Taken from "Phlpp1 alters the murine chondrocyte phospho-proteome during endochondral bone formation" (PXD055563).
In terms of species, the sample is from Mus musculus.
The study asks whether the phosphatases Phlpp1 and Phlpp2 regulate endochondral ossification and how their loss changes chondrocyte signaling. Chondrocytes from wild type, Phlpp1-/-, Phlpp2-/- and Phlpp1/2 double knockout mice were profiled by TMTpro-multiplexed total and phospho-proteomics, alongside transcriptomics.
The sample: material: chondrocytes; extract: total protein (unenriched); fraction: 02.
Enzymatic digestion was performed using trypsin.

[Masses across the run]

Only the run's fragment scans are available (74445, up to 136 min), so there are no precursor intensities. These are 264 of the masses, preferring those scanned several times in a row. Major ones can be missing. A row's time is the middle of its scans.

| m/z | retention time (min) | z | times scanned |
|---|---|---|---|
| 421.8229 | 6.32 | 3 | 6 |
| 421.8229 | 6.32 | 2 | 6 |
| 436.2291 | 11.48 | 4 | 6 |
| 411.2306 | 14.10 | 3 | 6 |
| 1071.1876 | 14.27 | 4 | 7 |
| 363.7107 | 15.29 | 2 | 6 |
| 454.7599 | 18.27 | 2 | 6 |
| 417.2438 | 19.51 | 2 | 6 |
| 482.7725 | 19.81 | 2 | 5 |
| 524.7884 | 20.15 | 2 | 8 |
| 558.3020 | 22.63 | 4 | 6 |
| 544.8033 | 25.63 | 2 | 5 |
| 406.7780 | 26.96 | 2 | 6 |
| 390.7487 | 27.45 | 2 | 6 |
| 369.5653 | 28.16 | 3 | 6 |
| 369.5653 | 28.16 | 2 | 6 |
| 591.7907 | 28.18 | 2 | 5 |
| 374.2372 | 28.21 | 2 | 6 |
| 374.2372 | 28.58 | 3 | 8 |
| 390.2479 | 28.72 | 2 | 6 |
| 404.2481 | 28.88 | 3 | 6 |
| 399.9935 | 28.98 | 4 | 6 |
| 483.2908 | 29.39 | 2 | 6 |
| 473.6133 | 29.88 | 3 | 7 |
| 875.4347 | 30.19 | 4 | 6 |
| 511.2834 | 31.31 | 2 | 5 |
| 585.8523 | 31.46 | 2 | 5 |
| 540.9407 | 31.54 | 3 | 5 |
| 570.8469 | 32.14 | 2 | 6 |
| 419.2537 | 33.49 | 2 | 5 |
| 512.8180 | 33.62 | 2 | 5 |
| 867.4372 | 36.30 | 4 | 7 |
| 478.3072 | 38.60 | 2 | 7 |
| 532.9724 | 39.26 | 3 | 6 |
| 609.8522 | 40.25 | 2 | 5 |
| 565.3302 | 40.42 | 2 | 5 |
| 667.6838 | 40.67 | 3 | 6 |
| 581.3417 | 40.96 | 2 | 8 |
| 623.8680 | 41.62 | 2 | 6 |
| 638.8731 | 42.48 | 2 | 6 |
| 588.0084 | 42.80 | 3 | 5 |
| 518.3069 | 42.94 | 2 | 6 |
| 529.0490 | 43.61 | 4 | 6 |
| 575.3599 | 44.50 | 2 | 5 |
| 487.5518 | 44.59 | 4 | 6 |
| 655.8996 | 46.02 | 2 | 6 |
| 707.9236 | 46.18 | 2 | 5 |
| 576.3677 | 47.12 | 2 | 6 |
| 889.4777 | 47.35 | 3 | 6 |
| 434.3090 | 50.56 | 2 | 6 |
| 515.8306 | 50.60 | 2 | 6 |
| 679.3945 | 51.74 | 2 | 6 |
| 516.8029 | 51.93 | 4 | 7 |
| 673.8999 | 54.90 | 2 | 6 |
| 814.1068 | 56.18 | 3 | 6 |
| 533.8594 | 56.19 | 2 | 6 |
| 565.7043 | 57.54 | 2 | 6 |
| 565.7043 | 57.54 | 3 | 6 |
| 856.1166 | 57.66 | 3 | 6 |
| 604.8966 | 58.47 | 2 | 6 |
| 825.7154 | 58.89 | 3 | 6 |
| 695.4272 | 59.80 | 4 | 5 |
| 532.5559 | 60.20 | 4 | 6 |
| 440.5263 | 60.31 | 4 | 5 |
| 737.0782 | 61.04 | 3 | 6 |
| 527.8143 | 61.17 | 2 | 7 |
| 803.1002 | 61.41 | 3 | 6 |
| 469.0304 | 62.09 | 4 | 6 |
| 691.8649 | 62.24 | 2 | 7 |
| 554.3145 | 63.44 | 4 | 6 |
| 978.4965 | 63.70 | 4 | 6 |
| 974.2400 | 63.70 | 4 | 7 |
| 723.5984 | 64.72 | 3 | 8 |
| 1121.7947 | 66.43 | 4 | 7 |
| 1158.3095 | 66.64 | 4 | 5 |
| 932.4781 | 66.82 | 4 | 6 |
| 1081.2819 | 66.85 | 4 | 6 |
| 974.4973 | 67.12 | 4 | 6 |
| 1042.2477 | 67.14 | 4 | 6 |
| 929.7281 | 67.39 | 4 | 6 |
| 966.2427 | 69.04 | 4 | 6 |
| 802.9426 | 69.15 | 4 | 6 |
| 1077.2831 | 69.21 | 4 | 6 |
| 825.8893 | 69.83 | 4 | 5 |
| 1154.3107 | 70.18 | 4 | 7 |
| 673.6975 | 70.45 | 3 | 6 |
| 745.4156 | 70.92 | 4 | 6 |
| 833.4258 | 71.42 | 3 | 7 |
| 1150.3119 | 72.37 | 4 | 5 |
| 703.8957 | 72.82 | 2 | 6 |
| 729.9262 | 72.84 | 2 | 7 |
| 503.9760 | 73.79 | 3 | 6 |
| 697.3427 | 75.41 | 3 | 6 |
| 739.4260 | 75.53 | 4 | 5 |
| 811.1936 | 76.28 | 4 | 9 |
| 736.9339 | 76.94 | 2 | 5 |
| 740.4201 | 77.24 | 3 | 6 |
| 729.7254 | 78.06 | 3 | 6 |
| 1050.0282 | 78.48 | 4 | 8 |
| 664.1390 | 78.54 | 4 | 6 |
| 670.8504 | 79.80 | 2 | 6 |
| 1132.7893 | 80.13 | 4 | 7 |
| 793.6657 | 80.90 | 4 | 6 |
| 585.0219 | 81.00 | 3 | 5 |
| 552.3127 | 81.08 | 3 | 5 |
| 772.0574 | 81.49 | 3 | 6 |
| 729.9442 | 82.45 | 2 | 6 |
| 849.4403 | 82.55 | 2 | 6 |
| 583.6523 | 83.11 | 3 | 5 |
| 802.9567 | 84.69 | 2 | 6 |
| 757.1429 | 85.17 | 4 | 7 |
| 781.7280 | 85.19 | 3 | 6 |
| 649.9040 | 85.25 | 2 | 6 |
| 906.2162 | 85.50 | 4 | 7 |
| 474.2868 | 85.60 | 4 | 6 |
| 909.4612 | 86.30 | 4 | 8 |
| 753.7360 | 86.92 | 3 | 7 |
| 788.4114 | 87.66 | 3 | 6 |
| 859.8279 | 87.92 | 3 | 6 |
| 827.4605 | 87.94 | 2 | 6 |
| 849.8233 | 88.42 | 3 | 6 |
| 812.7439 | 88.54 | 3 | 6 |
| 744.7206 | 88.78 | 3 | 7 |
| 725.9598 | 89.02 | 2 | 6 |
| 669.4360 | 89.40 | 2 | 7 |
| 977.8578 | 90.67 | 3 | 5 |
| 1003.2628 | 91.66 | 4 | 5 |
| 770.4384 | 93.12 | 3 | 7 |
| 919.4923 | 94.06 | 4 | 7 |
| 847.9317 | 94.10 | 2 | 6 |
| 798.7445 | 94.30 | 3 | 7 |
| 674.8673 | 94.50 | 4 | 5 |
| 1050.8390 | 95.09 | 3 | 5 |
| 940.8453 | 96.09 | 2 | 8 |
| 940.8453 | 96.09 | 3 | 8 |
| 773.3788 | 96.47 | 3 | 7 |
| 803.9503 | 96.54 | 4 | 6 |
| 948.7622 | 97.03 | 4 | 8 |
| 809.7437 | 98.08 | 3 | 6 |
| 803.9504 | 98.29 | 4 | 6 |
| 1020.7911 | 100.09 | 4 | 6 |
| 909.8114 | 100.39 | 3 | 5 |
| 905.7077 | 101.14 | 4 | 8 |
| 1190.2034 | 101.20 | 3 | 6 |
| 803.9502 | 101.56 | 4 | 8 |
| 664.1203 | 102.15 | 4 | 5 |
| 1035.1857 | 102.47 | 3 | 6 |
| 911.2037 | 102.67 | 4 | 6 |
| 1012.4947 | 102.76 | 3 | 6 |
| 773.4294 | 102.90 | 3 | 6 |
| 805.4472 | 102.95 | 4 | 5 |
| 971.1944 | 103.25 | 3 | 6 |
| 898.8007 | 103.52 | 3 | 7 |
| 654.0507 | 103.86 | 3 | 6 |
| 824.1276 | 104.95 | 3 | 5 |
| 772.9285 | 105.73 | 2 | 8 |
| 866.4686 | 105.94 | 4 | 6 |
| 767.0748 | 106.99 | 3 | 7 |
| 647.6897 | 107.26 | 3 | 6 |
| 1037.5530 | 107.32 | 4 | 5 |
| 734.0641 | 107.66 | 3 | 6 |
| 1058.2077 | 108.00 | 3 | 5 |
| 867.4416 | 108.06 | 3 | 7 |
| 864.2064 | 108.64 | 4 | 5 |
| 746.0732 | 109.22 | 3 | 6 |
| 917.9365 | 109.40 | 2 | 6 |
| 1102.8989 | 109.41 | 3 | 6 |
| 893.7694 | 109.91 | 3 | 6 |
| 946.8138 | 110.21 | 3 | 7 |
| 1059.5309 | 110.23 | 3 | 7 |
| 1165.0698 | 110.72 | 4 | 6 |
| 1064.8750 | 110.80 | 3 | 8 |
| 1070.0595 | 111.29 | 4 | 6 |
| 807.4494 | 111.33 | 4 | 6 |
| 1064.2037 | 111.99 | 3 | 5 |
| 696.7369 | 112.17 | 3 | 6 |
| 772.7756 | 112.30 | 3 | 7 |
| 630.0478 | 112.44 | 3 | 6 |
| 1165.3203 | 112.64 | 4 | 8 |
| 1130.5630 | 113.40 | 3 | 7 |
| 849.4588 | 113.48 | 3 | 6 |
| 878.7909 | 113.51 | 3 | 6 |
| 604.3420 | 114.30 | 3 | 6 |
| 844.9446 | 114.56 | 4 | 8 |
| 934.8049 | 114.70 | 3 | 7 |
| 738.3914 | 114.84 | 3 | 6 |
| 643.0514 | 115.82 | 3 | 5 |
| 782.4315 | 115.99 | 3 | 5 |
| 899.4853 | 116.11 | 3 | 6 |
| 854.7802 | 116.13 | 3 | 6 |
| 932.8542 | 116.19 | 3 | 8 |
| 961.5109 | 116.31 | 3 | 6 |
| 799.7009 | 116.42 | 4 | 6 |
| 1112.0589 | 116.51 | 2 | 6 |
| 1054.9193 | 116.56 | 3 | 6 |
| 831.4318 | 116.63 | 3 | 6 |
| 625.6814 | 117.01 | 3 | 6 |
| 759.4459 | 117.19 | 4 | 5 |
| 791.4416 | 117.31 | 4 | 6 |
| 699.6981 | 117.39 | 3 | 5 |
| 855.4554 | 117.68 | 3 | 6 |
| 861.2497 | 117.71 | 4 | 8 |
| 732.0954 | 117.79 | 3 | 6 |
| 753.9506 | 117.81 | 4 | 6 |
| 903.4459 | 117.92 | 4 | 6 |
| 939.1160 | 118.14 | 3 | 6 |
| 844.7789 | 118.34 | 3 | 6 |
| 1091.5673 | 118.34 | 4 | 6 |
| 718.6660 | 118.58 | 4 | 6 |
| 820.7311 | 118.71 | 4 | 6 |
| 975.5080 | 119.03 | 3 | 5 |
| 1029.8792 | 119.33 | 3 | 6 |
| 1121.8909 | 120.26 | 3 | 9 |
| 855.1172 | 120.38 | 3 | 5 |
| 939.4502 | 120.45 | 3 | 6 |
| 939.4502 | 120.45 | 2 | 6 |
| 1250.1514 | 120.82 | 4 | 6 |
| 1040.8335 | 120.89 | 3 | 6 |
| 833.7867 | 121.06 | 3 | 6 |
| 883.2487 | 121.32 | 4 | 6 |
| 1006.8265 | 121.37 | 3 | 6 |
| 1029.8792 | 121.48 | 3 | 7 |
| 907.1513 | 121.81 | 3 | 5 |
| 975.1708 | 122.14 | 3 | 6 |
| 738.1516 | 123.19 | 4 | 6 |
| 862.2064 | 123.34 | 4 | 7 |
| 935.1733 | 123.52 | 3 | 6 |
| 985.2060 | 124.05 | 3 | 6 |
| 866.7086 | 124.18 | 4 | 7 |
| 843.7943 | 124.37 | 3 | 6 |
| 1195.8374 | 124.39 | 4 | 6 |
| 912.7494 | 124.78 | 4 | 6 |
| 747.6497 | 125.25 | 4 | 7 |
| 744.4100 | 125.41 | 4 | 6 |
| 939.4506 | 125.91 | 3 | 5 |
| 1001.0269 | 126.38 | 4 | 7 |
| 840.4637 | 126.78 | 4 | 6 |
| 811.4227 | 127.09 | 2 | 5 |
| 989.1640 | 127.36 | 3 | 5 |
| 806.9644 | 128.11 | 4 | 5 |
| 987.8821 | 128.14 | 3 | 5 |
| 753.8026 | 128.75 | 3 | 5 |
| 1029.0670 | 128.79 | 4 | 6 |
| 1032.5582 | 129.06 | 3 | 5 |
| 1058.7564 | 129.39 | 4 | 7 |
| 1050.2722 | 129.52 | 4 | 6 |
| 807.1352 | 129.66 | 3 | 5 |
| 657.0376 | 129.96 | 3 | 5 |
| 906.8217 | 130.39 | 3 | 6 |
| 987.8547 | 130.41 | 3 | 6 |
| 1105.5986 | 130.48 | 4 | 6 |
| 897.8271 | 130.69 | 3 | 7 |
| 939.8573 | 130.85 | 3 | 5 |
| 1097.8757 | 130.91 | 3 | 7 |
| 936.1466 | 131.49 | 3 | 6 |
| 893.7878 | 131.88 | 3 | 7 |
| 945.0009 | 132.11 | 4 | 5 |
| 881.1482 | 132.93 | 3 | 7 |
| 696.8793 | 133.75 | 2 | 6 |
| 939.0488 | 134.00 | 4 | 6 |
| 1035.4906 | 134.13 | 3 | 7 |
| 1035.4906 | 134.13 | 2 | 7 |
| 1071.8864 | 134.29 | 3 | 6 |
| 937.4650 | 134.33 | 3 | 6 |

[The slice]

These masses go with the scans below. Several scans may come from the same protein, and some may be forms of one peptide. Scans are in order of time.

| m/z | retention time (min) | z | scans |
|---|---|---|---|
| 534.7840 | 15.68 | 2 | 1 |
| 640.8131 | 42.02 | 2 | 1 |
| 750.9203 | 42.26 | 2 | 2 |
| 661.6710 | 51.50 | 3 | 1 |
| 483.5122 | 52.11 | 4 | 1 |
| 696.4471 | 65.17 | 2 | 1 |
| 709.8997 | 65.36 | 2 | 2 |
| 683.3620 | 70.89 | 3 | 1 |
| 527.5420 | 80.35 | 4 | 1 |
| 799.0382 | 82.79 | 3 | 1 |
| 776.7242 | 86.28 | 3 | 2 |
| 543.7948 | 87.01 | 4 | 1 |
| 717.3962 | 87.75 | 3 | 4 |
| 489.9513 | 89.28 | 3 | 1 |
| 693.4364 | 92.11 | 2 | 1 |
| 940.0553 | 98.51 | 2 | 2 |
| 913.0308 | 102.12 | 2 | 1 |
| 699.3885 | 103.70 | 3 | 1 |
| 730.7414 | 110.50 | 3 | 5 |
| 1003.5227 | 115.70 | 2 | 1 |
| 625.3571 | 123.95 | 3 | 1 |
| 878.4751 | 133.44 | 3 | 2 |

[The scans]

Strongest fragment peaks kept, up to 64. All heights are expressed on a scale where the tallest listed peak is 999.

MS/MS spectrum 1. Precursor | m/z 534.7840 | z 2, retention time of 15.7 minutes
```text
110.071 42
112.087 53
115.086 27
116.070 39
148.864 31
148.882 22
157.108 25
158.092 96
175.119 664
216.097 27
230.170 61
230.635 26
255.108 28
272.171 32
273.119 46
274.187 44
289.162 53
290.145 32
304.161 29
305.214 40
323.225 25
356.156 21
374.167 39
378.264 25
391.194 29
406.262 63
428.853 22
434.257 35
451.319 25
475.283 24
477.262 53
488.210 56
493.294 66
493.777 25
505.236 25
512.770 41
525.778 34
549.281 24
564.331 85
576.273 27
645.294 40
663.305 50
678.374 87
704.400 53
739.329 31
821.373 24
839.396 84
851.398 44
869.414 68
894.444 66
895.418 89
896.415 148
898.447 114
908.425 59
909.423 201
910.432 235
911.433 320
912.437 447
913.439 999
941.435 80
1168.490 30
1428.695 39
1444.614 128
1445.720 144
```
Labelled peaks: 112.087: immonium R-NH3 | 157.108: y1-H2O | 158.092: y1-NH3 | 175.119: y1 | 273.119: y2-NH3 | 290.145: y2 | 305.214: whole tag | 374.167: y3-NH3 | 378.264: a1 | 391.194: y3 | 406.262: b1 | 475.283: b2-H2O | 488.210: y4-NH3 | 493.294: b2 | 505.236: y4 | 525.778: parent-H2O++ | 564.331: b3 | 576.273: y5 | 645.294: y6-H2O | 663.305: y6 | 678.374: b4 | 894.444: b6
Best match: [TMTpro]-TSANTDR (confidence 99%)
Protein: Protein VAC14 homolog (Vac14, Q80WQ2)

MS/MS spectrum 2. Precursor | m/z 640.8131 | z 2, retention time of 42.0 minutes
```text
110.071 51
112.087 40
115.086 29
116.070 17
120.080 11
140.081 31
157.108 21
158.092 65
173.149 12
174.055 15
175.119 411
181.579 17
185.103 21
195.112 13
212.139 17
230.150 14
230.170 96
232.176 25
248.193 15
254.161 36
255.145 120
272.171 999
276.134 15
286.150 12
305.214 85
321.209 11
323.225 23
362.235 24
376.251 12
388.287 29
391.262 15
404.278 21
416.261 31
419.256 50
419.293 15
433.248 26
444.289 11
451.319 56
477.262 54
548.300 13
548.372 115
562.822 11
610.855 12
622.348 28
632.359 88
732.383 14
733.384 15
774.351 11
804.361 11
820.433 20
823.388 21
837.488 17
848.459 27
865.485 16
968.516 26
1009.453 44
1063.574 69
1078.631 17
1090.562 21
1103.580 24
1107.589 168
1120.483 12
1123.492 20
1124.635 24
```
Labelled peaks: 112.087: immonium R-NH3 | 157.108: y1-H2O | 158.092: y1-NH3 | 175.119: y1 | 254.161: y2-H2O | 255.145: y2-NH3 | 272.171: y2 | 305.214: whole tag | 362.235: b1 | 477.262: b2 | 548.300: b3 | 804.361: y7 | 823.388: b5 | 1009.453: b7
Best match: [TMTpro]-GDAGW[Dioxidation]ADPR (confidence 85%)
Protein: Inhibitor of nuclear factor kappa-B kinase-interacting protein (Ikbip, Q9DBZ1)

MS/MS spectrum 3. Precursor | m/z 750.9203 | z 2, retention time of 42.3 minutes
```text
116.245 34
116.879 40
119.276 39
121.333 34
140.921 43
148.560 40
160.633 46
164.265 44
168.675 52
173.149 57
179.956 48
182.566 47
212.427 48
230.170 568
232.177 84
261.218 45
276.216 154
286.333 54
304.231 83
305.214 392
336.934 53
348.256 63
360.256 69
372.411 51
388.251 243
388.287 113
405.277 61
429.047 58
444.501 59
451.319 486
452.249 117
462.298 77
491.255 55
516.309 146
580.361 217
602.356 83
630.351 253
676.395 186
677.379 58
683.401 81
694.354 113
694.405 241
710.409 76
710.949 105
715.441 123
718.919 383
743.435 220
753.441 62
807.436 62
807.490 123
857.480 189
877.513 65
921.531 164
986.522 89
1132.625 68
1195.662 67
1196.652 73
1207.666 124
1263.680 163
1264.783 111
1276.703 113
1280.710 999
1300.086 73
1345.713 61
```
Labelled peaks: 305.214: whole tag | 451.319: y1 | 452.249: b1 | 516.309: b2-CH4SO | 580.361: y2 | 630.351: b3-CH4SO | 676.395: y3-H2O | 677.379: y3-NH3 | 694.354: b3 | 694.405: y3 | 718.919: parent-CH4SO++ | 743.435: b4-CH4SO | 807.436: b4 | 807.490: y4 | 857.480: b5-CH4SO | 921.531: y5 | 986.522: b6-CH4SO
Best match: [TMTpro]-M[Oxidation]QNLNEK[TMTpro] (confidence 99%)
Protein: Inhibitor of nuclear factor kappa-B kinase-interacting protein (Ikbip, Q9DBZ1)

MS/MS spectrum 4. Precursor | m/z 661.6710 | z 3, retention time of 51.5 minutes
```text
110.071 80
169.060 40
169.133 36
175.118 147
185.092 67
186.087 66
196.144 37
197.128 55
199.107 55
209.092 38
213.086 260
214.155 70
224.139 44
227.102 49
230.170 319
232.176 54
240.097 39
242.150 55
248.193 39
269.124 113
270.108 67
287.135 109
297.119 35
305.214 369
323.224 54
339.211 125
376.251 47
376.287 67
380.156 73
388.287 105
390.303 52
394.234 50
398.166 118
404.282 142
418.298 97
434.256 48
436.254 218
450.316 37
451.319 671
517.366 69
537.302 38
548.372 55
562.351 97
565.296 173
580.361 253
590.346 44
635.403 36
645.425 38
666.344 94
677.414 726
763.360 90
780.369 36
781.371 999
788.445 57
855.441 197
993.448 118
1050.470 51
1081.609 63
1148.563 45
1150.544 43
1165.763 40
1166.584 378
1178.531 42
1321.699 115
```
Labelled peaks: 185.092: internal DP-CO | 186.087: internal GQ | 199.107: internal PE-CO | 209.092: internal PE-H2O | 213.086: internal DP | 227.102: internal PE | 270.108: internal PDG | 305.214: whole tag | 339.211: y3++ | 394.234: y4-H2O++ | 398.166: internal PDGQ | 436.254: b1 | 451.319: y1 | 537.302: a2 | 562.351: y2-H2O | 565.296: b2 | 580.361: y2 | 666.344: b3 | 677.414: y3 | 763.360: b4-H2O | 781.371: b4 | 788.445: y4-NH3 | 993.448: b6 | 1050.470: b7 | 1178.531: b8
Best match: [TMTpro]-METDPDGQQPEK[TMTpro] (confidence 99%)
Protein: SWI/SNF complex subunit SMARCC1 (Smarcc1, P97496)

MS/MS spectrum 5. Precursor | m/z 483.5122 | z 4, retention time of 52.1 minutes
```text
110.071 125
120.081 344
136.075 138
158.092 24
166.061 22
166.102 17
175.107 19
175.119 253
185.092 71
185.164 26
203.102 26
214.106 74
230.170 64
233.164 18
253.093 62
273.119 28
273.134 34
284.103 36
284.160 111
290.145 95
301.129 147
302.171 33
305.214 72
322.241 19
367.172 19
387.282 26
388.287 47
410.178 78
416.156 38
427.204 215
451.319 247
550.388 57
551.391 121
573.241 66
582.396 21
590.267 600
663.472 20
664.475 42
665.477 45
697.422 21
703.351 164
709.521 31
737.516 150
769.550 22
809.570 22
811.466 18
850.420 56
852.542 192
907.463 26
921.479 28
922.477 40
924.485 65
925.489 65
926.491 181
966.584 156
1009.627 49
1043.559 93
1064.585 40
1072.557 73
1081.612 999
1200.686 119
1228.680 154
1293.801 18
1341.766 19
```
Labelled peaks: 110.071: immonium H | 120.081: immonium F | 136.075: immonium Y | 158.092: y1-NH3 | 175.119: y1 | 214.106: y3++ | 253.093: internal HD | 273.119: y2-NH3 | 273.134: internal YH-CO | 290.145: y2 | 301.129: internal YH | 305.214: whole tag | 410.178: y3-NH3 | 416.156: internal YHD | 427.204: y3 | 573.241: y4-NH3 | 590.267: y4 | 703.351: y5 | 709.521: a1 | 737.516: b1 | 850.420: y6 | 852.542: b2 | 966.584: b3 | 1064.585: b4-NH3 | 1081.612: b4 | 1200.686: a5 | 1228.680: b5 | 1341.766: b6
Best match: [TMTpro]-K[TMTpro]DNDFIYHDR (confidence 99%)
Protein: Programmed cell death 6-interacting protein (Pdcd6ip, Q9WU78)

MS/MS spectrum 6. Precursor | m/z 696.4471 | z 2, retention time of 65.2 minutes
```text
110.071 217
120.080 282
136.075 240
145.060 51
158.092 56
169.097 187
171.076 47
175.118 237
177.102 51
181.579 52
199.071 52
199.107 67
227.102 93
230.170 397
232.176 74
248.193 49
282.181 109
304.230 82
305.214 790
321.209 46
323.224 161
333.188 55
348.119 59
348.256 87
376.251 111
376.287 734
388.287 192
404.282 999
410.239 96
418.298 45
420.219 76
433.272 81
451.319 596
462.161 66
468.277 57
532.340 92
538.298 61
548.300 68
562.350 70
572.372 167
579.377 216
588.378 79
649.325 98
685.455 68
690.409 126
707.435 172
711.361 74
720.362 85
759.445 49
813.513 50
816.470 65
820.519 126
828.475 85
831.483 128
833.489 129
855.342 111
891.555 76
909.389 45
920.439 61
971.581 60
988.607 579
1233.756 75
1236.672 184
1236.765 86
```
Labelled peaks: 169.097: internal PA | 282.181: internal PAI | 305.214: whole tag | 376.287: a1 | 404.282: b1 | 410.239: internal PAIQ | 451.319: y1 | 538.298: internal PAIQQ | 562.350: y2-NH3 | 572.372: b3 | 579.377: y2 | 685.455: b4 | 690.409: y3-NH3 | 707.435: y3 | 813.513: b5 | 820.519: y4 | 891.555: y5 | 971.581: y6-NH3 | 988.607: y6
Best match: [TMTpro]-VPAIQQK[TMTpro] (confidence 99%)
Protein: WASH complex subunit 3 (Washc3, Q9CR27)

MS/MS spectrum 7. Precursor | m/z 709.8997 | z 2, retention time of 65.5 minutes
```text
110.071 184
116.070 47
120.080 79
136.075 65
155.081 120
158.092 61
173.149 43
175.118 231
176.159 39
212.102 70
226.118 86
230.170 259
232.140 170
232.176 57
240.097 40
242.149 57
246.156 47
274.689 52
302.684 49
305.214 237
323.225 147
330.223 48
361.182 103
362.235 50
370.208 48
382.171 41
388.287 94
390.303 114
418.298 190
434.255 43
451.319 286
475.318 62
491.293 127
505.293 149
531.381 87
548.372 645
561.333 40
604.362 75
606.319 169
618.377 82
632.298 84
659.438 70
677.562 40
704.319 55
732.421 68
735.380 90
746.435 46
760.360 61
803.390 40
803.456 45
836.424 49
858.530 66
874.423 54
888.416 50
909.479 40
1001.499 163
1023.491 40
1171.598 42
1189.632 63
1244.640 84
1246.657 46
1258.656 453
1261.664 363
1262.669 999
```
Labelled peaks: 158.092: y1-NH3 | 175.118: y1 | 232.140: y2 | 305.214: whole tag | 361.182: y3 | 390.303: a1 | 418.298: b1 | 531.381: b2 | 632.298: y6 | 659.438: b3 | 760.360: y7 | 858.530: b5 | 888.416: y8 | 1001.499: y9
Best match: [TMTpro]-ILQQAAEEGR (confidence 99%)
Protein: Necdin (Ndn, P25233)

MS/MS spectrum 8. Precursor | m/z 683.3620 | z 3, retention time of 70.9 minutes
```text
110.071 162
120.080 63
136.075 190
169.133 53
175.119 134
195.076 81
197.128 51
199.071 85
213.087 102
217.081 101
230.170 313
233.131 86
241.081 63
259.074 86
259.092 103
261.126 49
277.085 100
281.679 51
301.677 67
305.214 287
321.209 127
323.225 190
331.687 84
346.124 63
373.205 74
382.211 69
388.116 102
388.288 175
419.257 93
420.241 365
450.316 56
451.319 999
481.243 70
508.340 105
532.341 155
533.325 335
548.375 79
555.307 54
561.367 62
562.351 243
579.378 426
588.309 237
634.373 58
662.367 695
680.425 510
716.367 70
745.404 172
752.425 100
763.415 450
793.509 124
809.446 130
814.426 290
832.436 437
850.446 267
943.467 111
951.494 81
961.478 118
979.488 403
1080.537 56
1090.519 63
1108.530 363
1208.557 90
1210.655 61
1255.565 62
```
Labelled peaks: 199.071: internal SE-H2O | 217.081: internal SE | 233.131: internal M[Oxidation]L-CO | 241.081: internal EE-H2O | 259.074: internal EM[Oxidation]-H2O | 259.092: internal EE | 261.126: internal M[Oxidation]L | 277.085: internal EM[Oxidation] | 281.679: y2-NH3++ | 305.214: whole tag | 346.124: internal SEE | 420.241: b1 | 451.319: y1 | 533.325: b2 | 561.367: y2-H2O | 562.351: y2-NH3 | 579.378: y2 | 634.373: a3 | 662.367: b3 | 680.425: y3 | 745.404: b4-H2O | 763.415: b4 | 793.509: y4 | 832.436: b5-H2O | 850.446: b5 | 951.494: a6 | 961.478: b6-H2O | 979.488: b6 | 1080.537: a7 | 1090.519: b7-H2O | 1108.530: b7 | 1255.565: b8
Best match: [TMTpro]-DIETSEEM[Oxidation]LTQK[TMTpro] (confidence 99%)
Protein: Inhibitor of nuclear factor kappa-B kinase-interacting protein (Ikbip, Q9DBZ1)

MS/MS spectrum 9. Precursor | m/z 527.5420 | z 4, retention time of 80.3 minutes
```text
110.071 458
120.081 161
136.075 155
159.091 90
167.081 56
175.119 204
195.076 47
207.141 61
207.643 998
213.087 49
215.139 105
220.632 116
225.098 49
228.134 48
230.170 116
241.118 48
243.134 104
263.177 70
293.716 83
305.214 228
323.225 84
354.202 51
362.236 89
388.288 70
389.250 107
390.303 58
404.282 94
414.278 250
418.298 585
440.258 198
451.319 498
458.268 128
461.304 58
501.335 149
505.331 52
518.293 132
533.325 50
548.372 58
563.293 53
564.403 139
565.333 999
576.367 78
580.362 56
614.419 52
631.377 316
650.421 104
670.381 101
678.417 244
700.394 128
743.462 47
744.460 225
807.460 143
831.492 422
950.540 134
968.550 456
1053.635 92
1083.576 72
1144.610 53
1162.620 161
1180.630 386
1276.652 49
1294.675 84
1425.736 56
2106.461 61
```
Labelled peaks: 110.071: immonium H | 175.119: y1 | 305.214: whole tag | 389.250: y3 | 458.268: b1 | 518.293: y4 | 631.377: y5 | 700.394: b3 | 744.460: y6 | 831.492: y7 | 950.540: y8-H2O | 968.550: y8 | 1083.576: y9 | 1162.620: y10-H2O | 1180.630: y10 | 1276.652: b8 | 1294.675: y11
Best match: [TMTpro]-H[Oxidation]LEINPDHSIIETLR (confidence 90%)
Protein: Heat shock protein HSP 90-alpha (Hsp90aa1, P07901)

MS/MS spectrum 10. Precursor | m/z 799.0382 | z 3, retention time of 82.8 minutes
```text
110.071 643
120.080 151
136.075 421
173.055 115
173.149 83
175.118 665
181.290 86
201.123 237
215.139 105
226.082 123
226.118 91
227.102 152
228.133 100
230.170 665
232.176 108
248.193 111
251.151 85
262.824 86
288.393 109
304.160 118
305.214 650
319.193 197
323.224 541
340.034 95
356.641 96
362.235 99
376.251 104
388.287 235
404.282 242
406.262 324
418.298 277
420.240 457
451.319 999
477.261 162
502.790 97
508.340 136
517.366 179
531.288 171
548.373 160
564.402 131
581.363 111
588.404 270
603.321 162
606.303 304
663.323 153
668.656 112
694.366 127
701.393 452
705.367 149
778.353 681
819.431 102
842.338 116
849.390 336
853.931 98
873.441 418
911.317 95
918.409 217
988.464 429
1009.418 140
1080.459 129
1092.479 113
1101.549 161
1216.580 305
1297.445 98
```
Labelled peaks: 175.118: y1 | 304.160: y2 | 305.214: whole tag | 420.240: b1 | 477.261: b2 | 531.288: y4 | 606.303: b3 | 663.323: b4 | 701.393: y6 | 778.353: b5 | 849.390: b6 | 873.441: y8 | 988.464: y9 | 1009.418: b7 | 1080.459: b8 | 1101.549: y10 | 1216.580: y11
Best match: [TMTpro]-N[Deamidated]GEGDAC[Carbamidomethyl]AVDIDGDGILNER (confidence 99%)
Protein: Thrombospondin-1 (Thbs1, P35441)

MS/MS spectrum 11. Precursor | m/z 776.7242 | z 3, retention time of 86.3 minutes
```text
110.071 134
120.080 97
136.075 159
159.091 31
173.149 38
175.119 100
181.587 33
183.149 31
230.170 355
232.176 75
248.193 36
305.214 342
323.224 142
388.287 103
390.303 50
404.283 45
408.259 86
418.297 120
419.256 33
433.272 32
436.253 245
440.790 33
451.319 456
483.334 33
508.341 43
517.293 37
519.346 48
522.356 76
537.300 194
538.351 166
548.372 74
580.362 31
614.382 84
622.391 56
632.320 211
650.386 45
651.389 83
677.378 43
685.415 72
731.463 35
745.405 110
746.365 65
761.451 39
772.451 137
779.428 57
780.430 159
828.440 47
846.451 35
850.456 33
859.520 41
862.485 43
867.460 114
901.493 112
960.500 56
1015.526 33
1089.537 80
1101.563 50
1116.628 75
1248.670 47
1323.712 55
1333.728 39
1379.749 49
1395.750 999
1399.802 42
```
Labelled peaks: 120.080: immonium F | 136.075: immonium Y | 305.214: whole tag | 451.319: y1 | 517.293: b2 | 614.382: y2 | 632.320: b3 | 745.405: b4 | 761.451: y3 | 828.440: b5-H2O | 846.451: b5 | 960.500: b6 | 1089.537: b7
Best match: [TMTpro]-PDDITNEEYGEFYK[TMTpro] (confidence 99%)
Protein: Heat shock protein HSP 90-alpha (Hsp90aa1, P07901)

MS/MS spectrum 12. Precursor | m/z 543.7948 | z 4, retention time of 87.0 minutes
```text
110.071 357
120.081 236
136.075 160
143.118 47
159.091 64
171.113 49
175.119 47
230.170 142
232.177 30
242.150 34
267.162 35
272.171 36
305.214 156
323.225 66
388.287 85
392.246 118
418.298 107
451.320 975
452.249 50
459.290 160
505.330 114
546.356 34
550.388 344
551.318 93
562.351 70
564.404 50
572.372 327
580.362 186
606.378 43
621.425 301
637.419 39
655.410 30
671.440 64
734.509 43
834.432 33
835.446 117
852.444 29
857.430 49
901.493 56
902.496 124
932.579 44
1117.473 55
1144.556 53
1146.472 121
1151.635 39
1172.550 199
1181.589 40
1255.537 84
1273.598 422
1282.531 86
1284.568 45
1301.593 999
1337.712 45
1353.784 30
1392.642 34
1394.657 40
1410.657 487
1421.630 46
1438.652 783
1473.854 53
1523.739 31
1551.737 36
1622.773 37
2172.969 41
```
Labelled peaks: 110.071: immonium H | 143.118: internal AV-CO | 159.091: immonium W | 171.113: internal AV | 305.214: whole tag | 392.246: b1 | 451.320: y1 | 505.330: b2 | 550.388: y2 | 606.378: b3 | 621.425: y3 | 734.509: y4 | 835.446: b5 | 1144.556: a7 | 1151.635: y7 | 1172.550: b7 | 1273.598: a8 | 1284.568: b8-NH3 | 1301.593: b8 | 1337.712: y8 | 1410.657: a9 | 1421.630: b9-NH3 | 1438.652: b9 | 1523.739: a10 | 1551.737: b10 | 1622.773: b11
Best match: [TMTpro]-SLTNDWEEHLAVK[TMTpro] + a sodium ion in place of a proton (+21.982 Da) (site open) (confidence 90%)
Protein: Heat shock protein HSP 90-alpha (Hsp90aa1, P07901)

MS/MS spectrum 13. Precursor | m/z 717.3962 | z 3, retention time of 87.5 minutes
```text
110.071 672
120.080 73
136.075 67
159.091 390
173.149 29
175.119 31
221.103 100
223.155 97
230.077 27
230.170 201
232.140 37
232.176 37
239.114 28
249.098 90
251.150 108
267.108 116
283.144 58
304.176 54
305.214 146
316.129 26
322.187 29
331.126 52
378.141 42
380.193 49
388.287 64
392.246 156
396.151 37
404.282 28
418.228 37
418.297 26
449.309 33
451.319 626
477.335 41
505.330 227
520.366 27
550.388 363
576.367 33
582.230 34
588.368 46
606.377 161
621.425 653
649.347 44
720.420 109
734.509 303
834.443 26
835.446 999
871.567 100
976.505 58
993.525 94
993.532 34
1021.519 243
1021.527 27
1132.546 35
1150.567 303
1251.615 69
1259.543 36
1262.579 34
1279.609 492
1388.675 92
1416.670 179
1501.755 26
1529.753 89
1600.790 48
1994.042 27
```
Compared with scan 12, this peptide measures about 21.98 Da lighter. Recurring here: scan 12's b1, b2, b3, b5, y1, y2, y3 and y4. Shifted by that mass: scan 12's b7 to 1150.567, b8 to 1279.609, b9 to 1416.670, b10 to 1529.753, b11 to 1600.790.
Labelled peaks: 110.071: immonium H | 159.091: immonium W | 223.155: internal HL-CO | 230.077: internal ND | 239.114: internal EH-CO | 249.098: internal EH-H2O | 251.150: internal HL | 267.108: internal EH | 305.214: whole tag | 316.129: internal WE | 322.187: internal HLA | 331.126: internal TND | 378.141: internal EEH-H2O | 380.193: internal EHL | 392.246: b1 | 396.151: internal EEH | 451.319: y1 | 477.335: a2 | 505.330: b2 | 550.388: y2 | 582.230: internal WEEH | 588.368: b3-H2O | 606.377: b3 | 621.425: y3 | 720.420: b4 | 734.509: y4 | 835.446: b5 | 871.567: y5 | 993.532: a6 | 1021.527: b6 | 1150.567: b7 | 1251.615: a8 | 1262.579: b8-NH3 | 1279.609: b8 | 1388.675: a9 | 1416.670: b9 | 1501.755: a10 | 1529.753: b10 | 1600.790: b11
Best match: [TMTpro]-SLTNDWEEHLAVK[TMTpro] (confidence 99%)
Protein: Heat shock protein HSP 90-alpha (Hsp90aa1, P07901)

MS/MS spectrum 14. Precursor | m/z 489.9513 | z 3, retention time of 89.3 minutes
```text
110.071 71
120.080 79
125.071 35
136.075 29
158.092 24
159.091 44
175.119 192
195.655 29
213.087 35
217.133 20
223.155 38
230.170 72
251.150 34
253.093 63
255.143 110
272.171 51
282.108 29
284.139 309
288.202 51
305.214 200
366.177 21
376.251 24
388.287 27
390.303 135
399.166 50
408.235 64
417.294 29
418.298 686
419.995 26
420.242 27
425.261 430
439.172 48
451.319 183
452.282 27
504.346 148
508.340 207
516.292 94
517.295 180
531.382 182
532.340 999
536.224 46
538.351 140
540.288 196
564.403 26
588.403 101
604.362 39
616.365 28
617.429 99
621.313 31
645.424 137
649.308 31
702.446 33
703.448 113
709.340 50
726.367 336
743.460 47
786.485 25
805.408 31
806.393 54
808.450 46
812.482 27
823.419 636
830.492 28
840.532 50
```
Labelled peaks: 110.071: immonium H | 158.092: y1-NH3 | 159.091: immonium W | 175.119: y1 | 223.155: internal HI-CO | 251.150: internal HI | 253.093: internal DH | 284.139: internal PW | 288.202: y2 | 305.214: whole tag | 366.177: internal DHI | 390.303: a1 | 399.166: internal PWD | 408.235: y3-NH3 | 418.298: b1 | 425.261: y3 | 439.172: internal WDH | 504.346: a2 | 532.340: b2 | 536.224: internal PWDH | 540.288: y4 | 617.429: a3 | 645.424: b3 | 649.308: internal PWDHI | 709.340: y5-NH3 | 726.367: y5 | 805.408: y6-H2O | 806.393: y6-NH3 | 823.419: y6
Best match: [TMTpro]-LNIPWDHIR (confidence 99%)
Protein: L-aminoadipate-semialdehyde dehydrogenase-phosphopantetheinyl transferase (Aasdhppt, Q9CQF6)

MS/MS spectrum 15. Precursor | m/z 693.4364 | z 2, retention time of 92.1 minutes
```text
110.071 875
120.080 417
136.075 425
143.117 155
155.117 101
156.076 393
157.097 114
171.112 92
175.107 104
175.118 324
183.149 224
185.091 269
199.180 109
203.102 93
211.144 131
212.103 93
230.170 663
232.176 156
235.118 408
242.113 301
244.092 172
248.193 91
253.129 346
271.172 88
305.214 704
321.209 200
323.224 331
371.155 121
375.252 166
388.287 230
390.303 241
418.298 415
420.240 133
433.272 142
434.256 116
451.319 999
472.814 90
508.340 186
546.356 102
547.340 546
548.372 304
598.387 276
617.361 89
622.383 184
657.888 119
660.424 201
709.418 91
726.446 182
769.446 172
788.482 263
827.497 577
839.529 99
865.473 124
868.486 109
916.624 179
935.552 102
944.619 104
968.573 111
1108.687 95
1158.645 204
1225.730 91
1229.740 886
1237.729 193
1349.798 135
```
Labelled peaks: no assignments
Best match: unidentified

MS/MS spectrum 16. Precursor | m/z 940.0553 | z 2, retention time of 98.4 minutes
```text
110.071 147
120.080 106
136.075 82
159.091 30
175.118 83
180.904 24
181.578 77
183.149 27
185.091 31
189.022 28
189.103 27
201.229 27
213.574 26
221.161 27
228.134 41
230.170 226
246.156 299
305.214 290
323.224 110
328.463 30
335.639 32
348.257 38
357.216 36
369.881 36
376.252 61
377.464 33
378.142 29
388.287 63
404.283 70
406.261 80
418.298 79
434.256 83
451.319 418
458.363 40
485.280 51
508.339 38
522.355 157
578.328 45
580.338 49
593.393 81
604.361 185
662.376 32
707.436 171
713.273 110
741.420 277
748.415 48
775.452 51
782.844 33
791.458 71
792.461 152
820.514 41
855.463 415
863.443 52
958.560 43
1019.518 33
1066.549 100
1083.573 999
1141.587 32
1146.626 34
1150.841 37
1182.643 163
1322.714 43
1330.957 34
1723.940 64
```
Labelled peaks: no assignments
Best match: unassigned
Part of the spectrum fits: [TMTpro]-LGEHNIDVLEGNEQFINAAK[TMTpro], charge 3, m/z 940.51; its peaks: 451.319: y1 | 522.355: y2 | 593.393: y3 | 604.361: b3 | 707.436: y4 | 741.420: b4 | 855.463: b5 | 1083.573: b7 | 1182.643: b8

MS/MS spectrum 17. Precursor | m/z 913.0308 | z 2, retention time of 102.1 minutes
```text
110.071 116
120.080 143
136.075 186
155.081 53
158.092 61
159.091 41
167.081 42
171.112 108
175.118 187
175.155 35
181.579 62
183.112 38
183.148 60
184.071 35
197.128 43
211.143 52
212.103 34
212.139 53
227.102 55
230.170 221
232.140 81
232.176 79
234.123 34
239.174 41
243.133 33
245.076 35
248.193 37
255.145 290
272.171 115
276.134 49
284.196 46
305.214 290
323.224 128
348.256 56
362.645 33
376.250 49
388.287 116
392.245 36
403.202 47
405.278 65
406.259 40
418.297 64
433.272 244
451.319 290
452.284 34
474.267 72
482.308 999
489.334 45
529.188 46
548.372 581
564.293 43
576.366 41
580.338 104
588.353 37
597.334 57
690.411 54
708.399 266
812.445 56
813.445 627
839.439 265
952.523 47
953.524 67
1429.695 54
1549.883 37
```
Labelled peaks: 120.080: immonium F | 305.214: whole tag | 405.278: a1 | 433.272: b1 | 451.319: y1 | 548.372: y2 | 580.338: b2 | 708.399: b3 | 839.439: b4 | 952.523: b5
Best match: [TMTpro]-QFQMIPLDPK[TMTpro] (confidence 99%)
Protein: a variant or close relative of Thrombospondin-1 (Thbs1, P35441)

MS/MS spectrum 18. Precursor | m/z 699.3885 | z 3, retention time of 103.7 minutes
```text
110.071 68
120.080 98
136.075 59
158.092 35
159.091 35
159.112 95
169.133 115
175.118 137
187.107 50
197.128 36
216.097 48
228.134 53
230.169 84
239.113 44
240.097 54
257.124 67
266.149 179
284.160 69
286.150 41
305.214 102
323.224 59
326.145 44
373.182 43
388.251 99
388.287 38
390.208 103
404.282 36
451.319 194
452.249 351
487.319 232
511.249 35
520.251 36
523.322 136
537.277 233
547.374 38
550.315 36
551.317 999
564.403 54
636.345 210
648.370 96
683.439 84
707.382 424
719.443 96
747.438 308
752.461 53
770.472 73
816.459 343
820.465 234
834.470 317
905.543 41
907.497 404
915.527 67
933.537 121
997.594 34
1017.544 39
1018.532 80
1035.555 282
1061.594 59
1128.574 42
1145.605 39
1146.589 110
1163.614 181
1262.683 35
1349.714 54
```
Labelled peaks: 120.080: immonium F | 158.092: y1-NH3 | 159.112: internal VS-CO | 169.133: internal VP-CO | 175.118: y1 | 187.107: internal VS | 197.128: internal VP | 216.097: internal QS | 228.134: internal VQ | 257.124: internal QQ | 266.149: internal PVS-H2O | 284.160: internal PVS | 286.150: y2-NH3 | 305.214: whole tag | 373.182: y3-NH3 | 390.208: y3 | 452.249: b1 | 487.319: b2-CH4SO | 520.251: y4-NH3 | 523.322: a2 | 537.277: y4 | 551.317: b2 | 636.345: y5 | 648.370: b3 | 683.439: b4-CH4SO | 707.382: y6 | 719.443: a4 | 747.438: b4 | 770.472: b5-CH4SO | 816.459: b5-H2O | 820.465: y7 | 834.470: b5 | 905.543: a6 | 907.497: y8 | 915.527: b6-H2O | 933.537: b6 | 997.594: b7-CH4SO | 1017.544: y9-H2O | 1018.532: y9-NH3 | 1035.555: y9 | 1061.594: b7 | 1145.605: y10-H2O | 1146.589: y10-NH3 | 1163.614: y10 | 1262.683: y11 | 1349.714: y12
Best match: [TMTpro]-M[Oxidation]VPVSVQQSLAVFSQR (confidence 99%)
Protein: Programmed cell death 6-interacting protein (Pdcd6ip, Q9WU78)

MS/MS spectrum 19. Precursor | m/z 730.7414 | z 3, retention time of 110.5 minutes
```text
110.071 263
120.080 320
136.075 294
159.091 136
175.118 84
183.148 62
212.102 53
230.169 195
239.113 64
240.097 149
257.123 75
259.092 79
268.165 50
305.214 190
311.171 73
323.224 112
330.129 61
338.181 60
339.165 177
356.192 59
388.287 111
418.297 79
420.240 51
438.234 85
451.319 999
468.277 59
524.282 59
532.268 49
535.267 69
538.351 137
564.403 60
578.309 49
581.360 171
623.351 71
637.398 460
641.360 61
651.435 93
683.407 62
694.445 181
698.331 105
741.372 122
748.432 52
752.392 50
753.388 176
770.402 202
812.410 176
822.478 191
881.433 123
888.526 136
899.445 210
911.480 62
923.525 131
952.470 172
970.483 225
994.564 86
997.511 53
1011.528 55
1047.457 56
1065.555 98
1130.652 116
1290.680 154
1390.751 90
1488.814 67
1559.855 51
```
Labelled peaks: 159.091: immonium W | 239.113: b2-H2O | 240.097: b2-NH3 | 257.123: b2 | 259.092: internal EE | 305.214: whole tag | 330.129: internal EEA | 338.181: b3-H2O | 339.165: b3-NH3 | 356.192: b3 | 438.234: b4-NH3 | 451.319: y1 | 524.282: b5-H2O | 623.351: b6-H2O | 637.398: y2 | 641.360: b6 | 748.432: y3-NH3 | 752.392: b7-H2O | 770.402: b7 | 822.478: y4 | 881.433: b8-H2O | 899.445: b8 | 923.525: y5 | 952.470: b9-H2O | 970.483: b9 | 994.564: y6 | 1065.555: b10-H2O
Best match: QQVVSVEEALLATGQWK[TMTpro] (confidence 99%)
Protein: Thrombospondin-1 (Thbs1, P35441)

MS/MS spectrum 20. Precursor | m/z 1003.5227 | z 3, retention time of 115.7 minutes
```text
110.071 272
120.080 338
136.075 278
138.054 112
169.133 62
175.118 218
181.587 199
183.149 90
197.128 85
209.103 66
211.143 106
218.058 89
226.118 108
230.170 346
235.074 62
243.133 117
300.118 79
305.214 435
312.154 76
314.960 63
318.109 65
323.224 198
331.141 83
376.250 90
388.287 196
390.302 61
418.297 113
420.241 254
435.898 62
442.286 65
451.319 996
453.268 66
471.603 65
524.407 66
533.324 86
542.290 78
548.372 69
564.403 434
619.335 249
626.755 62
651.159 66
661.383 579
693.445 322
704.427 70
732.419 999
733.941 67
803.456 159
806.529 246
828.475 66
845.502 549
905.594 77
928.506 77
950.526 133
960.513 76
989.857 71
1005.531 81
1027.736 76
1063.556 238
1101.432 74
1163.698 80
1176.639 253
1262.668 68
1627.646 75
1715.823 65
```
Labelled peaks: 218.058: internal C[Carbamidomethyl]G | 235.074: internal SM[Oxidation] | 243.133: internal EL | 305.214: whole tag | 331.141: internal IC[Carbamidomethyl]G | 420.241: b1 | 451.319: y1 | 533.324: b2 | 564.403: y2 | 661.383: b3 | 693.445: y3 | 704.427: a4 | 732.419: b4 | 806.529: y4 | 828.475: b5-NH3 | 845.502: b5 | 905.594: y5 | 1005.531: b6 | 1262.668: b9
Best match: [TMTpro]-DLQAIC[Carbamidomethyl]GLSC[Carbamidomethyl]DELSSM[Oxidation]VLELK[TMTpro] at M+3 (confidence 99%)
Protein: Thrombospondin-1 (Thbs1, P35441)

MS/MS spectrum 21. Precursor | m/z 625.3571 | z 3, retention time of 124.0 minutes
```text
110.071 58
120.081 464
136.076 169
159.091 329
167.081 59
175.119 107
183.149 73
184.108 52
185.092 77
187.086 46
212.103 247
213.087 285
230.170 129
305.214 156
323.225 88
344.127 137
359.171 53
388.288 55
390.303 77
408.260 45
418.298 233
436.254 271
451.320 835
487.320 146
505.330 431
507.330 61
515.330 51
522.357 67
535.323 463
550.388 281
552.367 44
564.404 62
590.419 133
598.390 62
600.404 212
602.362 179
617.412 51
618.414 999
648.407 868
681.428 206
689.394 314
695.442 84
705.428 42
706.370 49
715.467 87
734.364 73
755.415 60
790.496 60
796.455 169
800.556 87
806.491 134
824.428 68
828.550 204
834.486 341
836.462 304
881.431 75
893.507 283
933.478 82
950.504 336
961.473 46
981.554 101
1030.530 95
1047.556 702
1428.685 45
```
Labelled peaks: 120.081: immonium F | 159.091: immonium W | 305.214: whole tag | 344.127: internal PDM | 408.260: a1 | 436.254: b1 | 451.320: y1 | 507.330: a2 | 535.323: b2 | 550.388: y2 | 648.407: b3 | 681.428: y3 | 796.455: y4 | 806.491: a4 | 834.486: b4 | 893.507: y5 | 981.554: b5
Best match: [TMTpro]-MVLWFPDMVK[TMTpro] (confidence 99%)
Protein: Necdin (Ndn, P25233)

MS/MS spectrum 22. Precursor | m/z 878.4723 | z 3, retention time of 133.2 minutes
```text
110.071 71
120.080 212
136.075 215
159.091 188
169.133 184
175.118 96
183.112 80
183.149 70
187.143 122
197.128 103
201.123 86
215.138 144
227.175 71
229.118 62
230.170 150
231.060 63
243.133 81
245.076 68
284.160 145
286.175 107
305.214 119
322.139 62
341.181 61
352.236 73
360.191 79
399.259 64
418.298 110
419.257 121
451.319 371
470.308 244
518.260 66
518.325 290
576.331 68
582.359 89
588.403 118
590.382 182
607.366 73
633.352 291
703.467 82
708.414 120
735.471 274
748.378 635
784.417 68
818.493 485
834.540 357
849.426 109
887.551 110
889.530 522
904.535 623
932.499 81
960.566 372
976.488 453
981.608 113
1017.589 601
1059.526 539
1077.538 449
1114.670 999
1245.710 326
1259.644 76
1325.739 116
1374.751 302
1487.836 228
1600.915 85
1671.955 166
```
Labelled peaks: 120.080: immonium F | 305.214: whole tag | 418.298: b1 | 451.319: y1 | 582.359: y2 | 588.403: b3 | 735.471: b4 | 784.417: y4 | 834.540: b5 | 981.608: b6 | 1325.739: b9
Best match: [TMTpro]-LGLFVFSQEMVFFSDMK[TMTpro] (confidence 90%)
Protein: Thrombospondin-1 (Thbs1, P35441)
Probable co-eluting peptide: [TMTpro]-GGVDDEVTLSAYITIALLEMPLPVTHPVVR, charge 4, m/z 878.24; its peaks: 175.118: y1 | 419.257: b2 | 470.308: y4 | 518.325: b3 | 607.366: y5 | 633.352: b4 | 708.414: y6 | 748.378: b5 | 904.535: y8 | 976.488: b7 | 1077.538: b8 | 1114.670: y10 | 1245.710: y11 | 1374.751: y12 | 1487.836: y13 | 1600.915: y14 | 1671.955: y15

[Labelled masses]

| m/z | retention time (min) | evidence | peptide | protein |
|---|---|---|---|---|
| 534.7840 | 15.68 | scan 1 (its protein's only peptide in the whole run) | [TMTpro]-TSANTDR | Vac14 (rests on one peptide) |
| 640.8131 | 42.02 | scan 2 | [TMTpro]-GDAGW[Dioxidation]ADPR | Ikbip |
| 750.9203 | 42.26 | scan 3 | [TMTpro]-M[Oxidation]QNLNEK[TMTpro] | Ikbip |
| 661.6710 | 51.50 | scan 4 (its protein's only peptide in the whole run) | [TMTpro]-METDPDGQQPEK[TMTpro] | Smarcc1 (rests on one peptide) |
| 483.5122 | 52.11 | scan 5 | [TMTpro]-K[TMTpro]DNDFIYHDR | Pdcd6ip |
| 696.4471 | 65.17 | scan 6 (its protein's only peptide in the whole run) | [TMTpro]-VPAIQQK[TMTpro] | Washc3 (rests on one peptide) |
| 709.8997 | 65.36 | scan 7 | [TMTpro]-ILQQAAEEGR | Ndn |
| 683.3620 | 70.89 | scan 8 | [TMTpro]-DIETSEEM[Oxidation]LTQK[TMTpro] | Ikbip |
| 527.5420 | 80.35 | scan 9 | [TMTpro]-H[Oxidation]LEINPDHSIIETLR | Hsp90aa1 |
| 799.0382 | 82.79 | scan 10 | [TMTpro]-N[Deamidated]GEGDAC[Carbamidomethyl]AVDIDGDGILNER | Thbs1 |
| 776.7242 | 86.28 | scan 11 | [TMTpro]-PDDITNEEYGEFYK[TMTpro] | Hsp90aa1 |
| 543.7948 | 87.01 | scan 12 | [TMTpro]-SLTNDWEEHLAVK[TMTpro] plus a sodium ion in place of a proton (+21.982 Da), site not determined | Hsp90aa1 |
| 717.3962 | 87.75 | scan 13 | [TMTpro]-SLTNDWEEHLAVK[TMTpro] | Hsp90aa1 |
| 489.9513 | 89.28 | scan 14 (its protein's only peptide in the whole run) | [TMTpro]-LNIPWDHIR | Aasdhppt (rests on one peptide) |
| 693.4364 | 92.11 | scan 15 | unknown | - |
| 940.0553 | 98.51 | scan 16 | unknown | - |
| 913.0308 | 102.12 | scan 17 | [TMTpro]-QFQMIPLDPK[TMTpro] | a variant or close relative of Thbs1 |
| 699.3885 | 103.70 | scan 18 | [TMTpro]-M[Oxidation]VPVSVQQSLAVFSQR | Pdcd6ip |
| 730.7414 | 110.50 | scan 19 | QQVVSVEEALLATGQWK[TMTpro] | Thbs1 |
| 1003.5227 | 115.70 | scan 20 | [TMTpro]-DLQAIC[Carbamidomethyl]GLSC[Carbamidomethyl]DELSSM[Oxidation]VLELK[TMTpro] at M+3 | Thbs1 |
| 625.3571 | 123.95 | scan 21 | [TMTpro]-MVLWFPDMVK[TMTpro] | Ndn |
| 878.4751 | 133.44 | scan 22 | [TMTpro]-LGLFVFSQEMVFFSDMK[TMTpro] | Thbs1 |

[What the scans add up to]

- Scans 2, 3 and 8: 3 peptides of Inhibitor of nuclear factor kappa-B kinase-interacting protein (Ikbip, Q9DBZ1). These scans cover residues 33-41 and 130-148 of its 373 residues.
- Scans 5 and 18: 2 peptides of Programmed cell death 6-interacting protein (Pdcd6ip, Q9WU78). These scans cover residues 313-322 and 358-373 of its 869 residues.
- Scans 7 and 21: 2 peptides of Necdin (Ndn, P25233). These scans cover residues 73-82 and 121-130 of its 325 residues.
- Scans 9, 11, 12 and 13: 3 peptides of Heat shock protein HSP 90-alpha (Hsp90aa1, P07901). These scans cover residues 302-328 and 634-648 of its 733 residues.
- Scans 10, 17, 19, 20 and 22: 5 peptides of Thrombospondin-1 (Thbs1, P35441) or of its close relatives.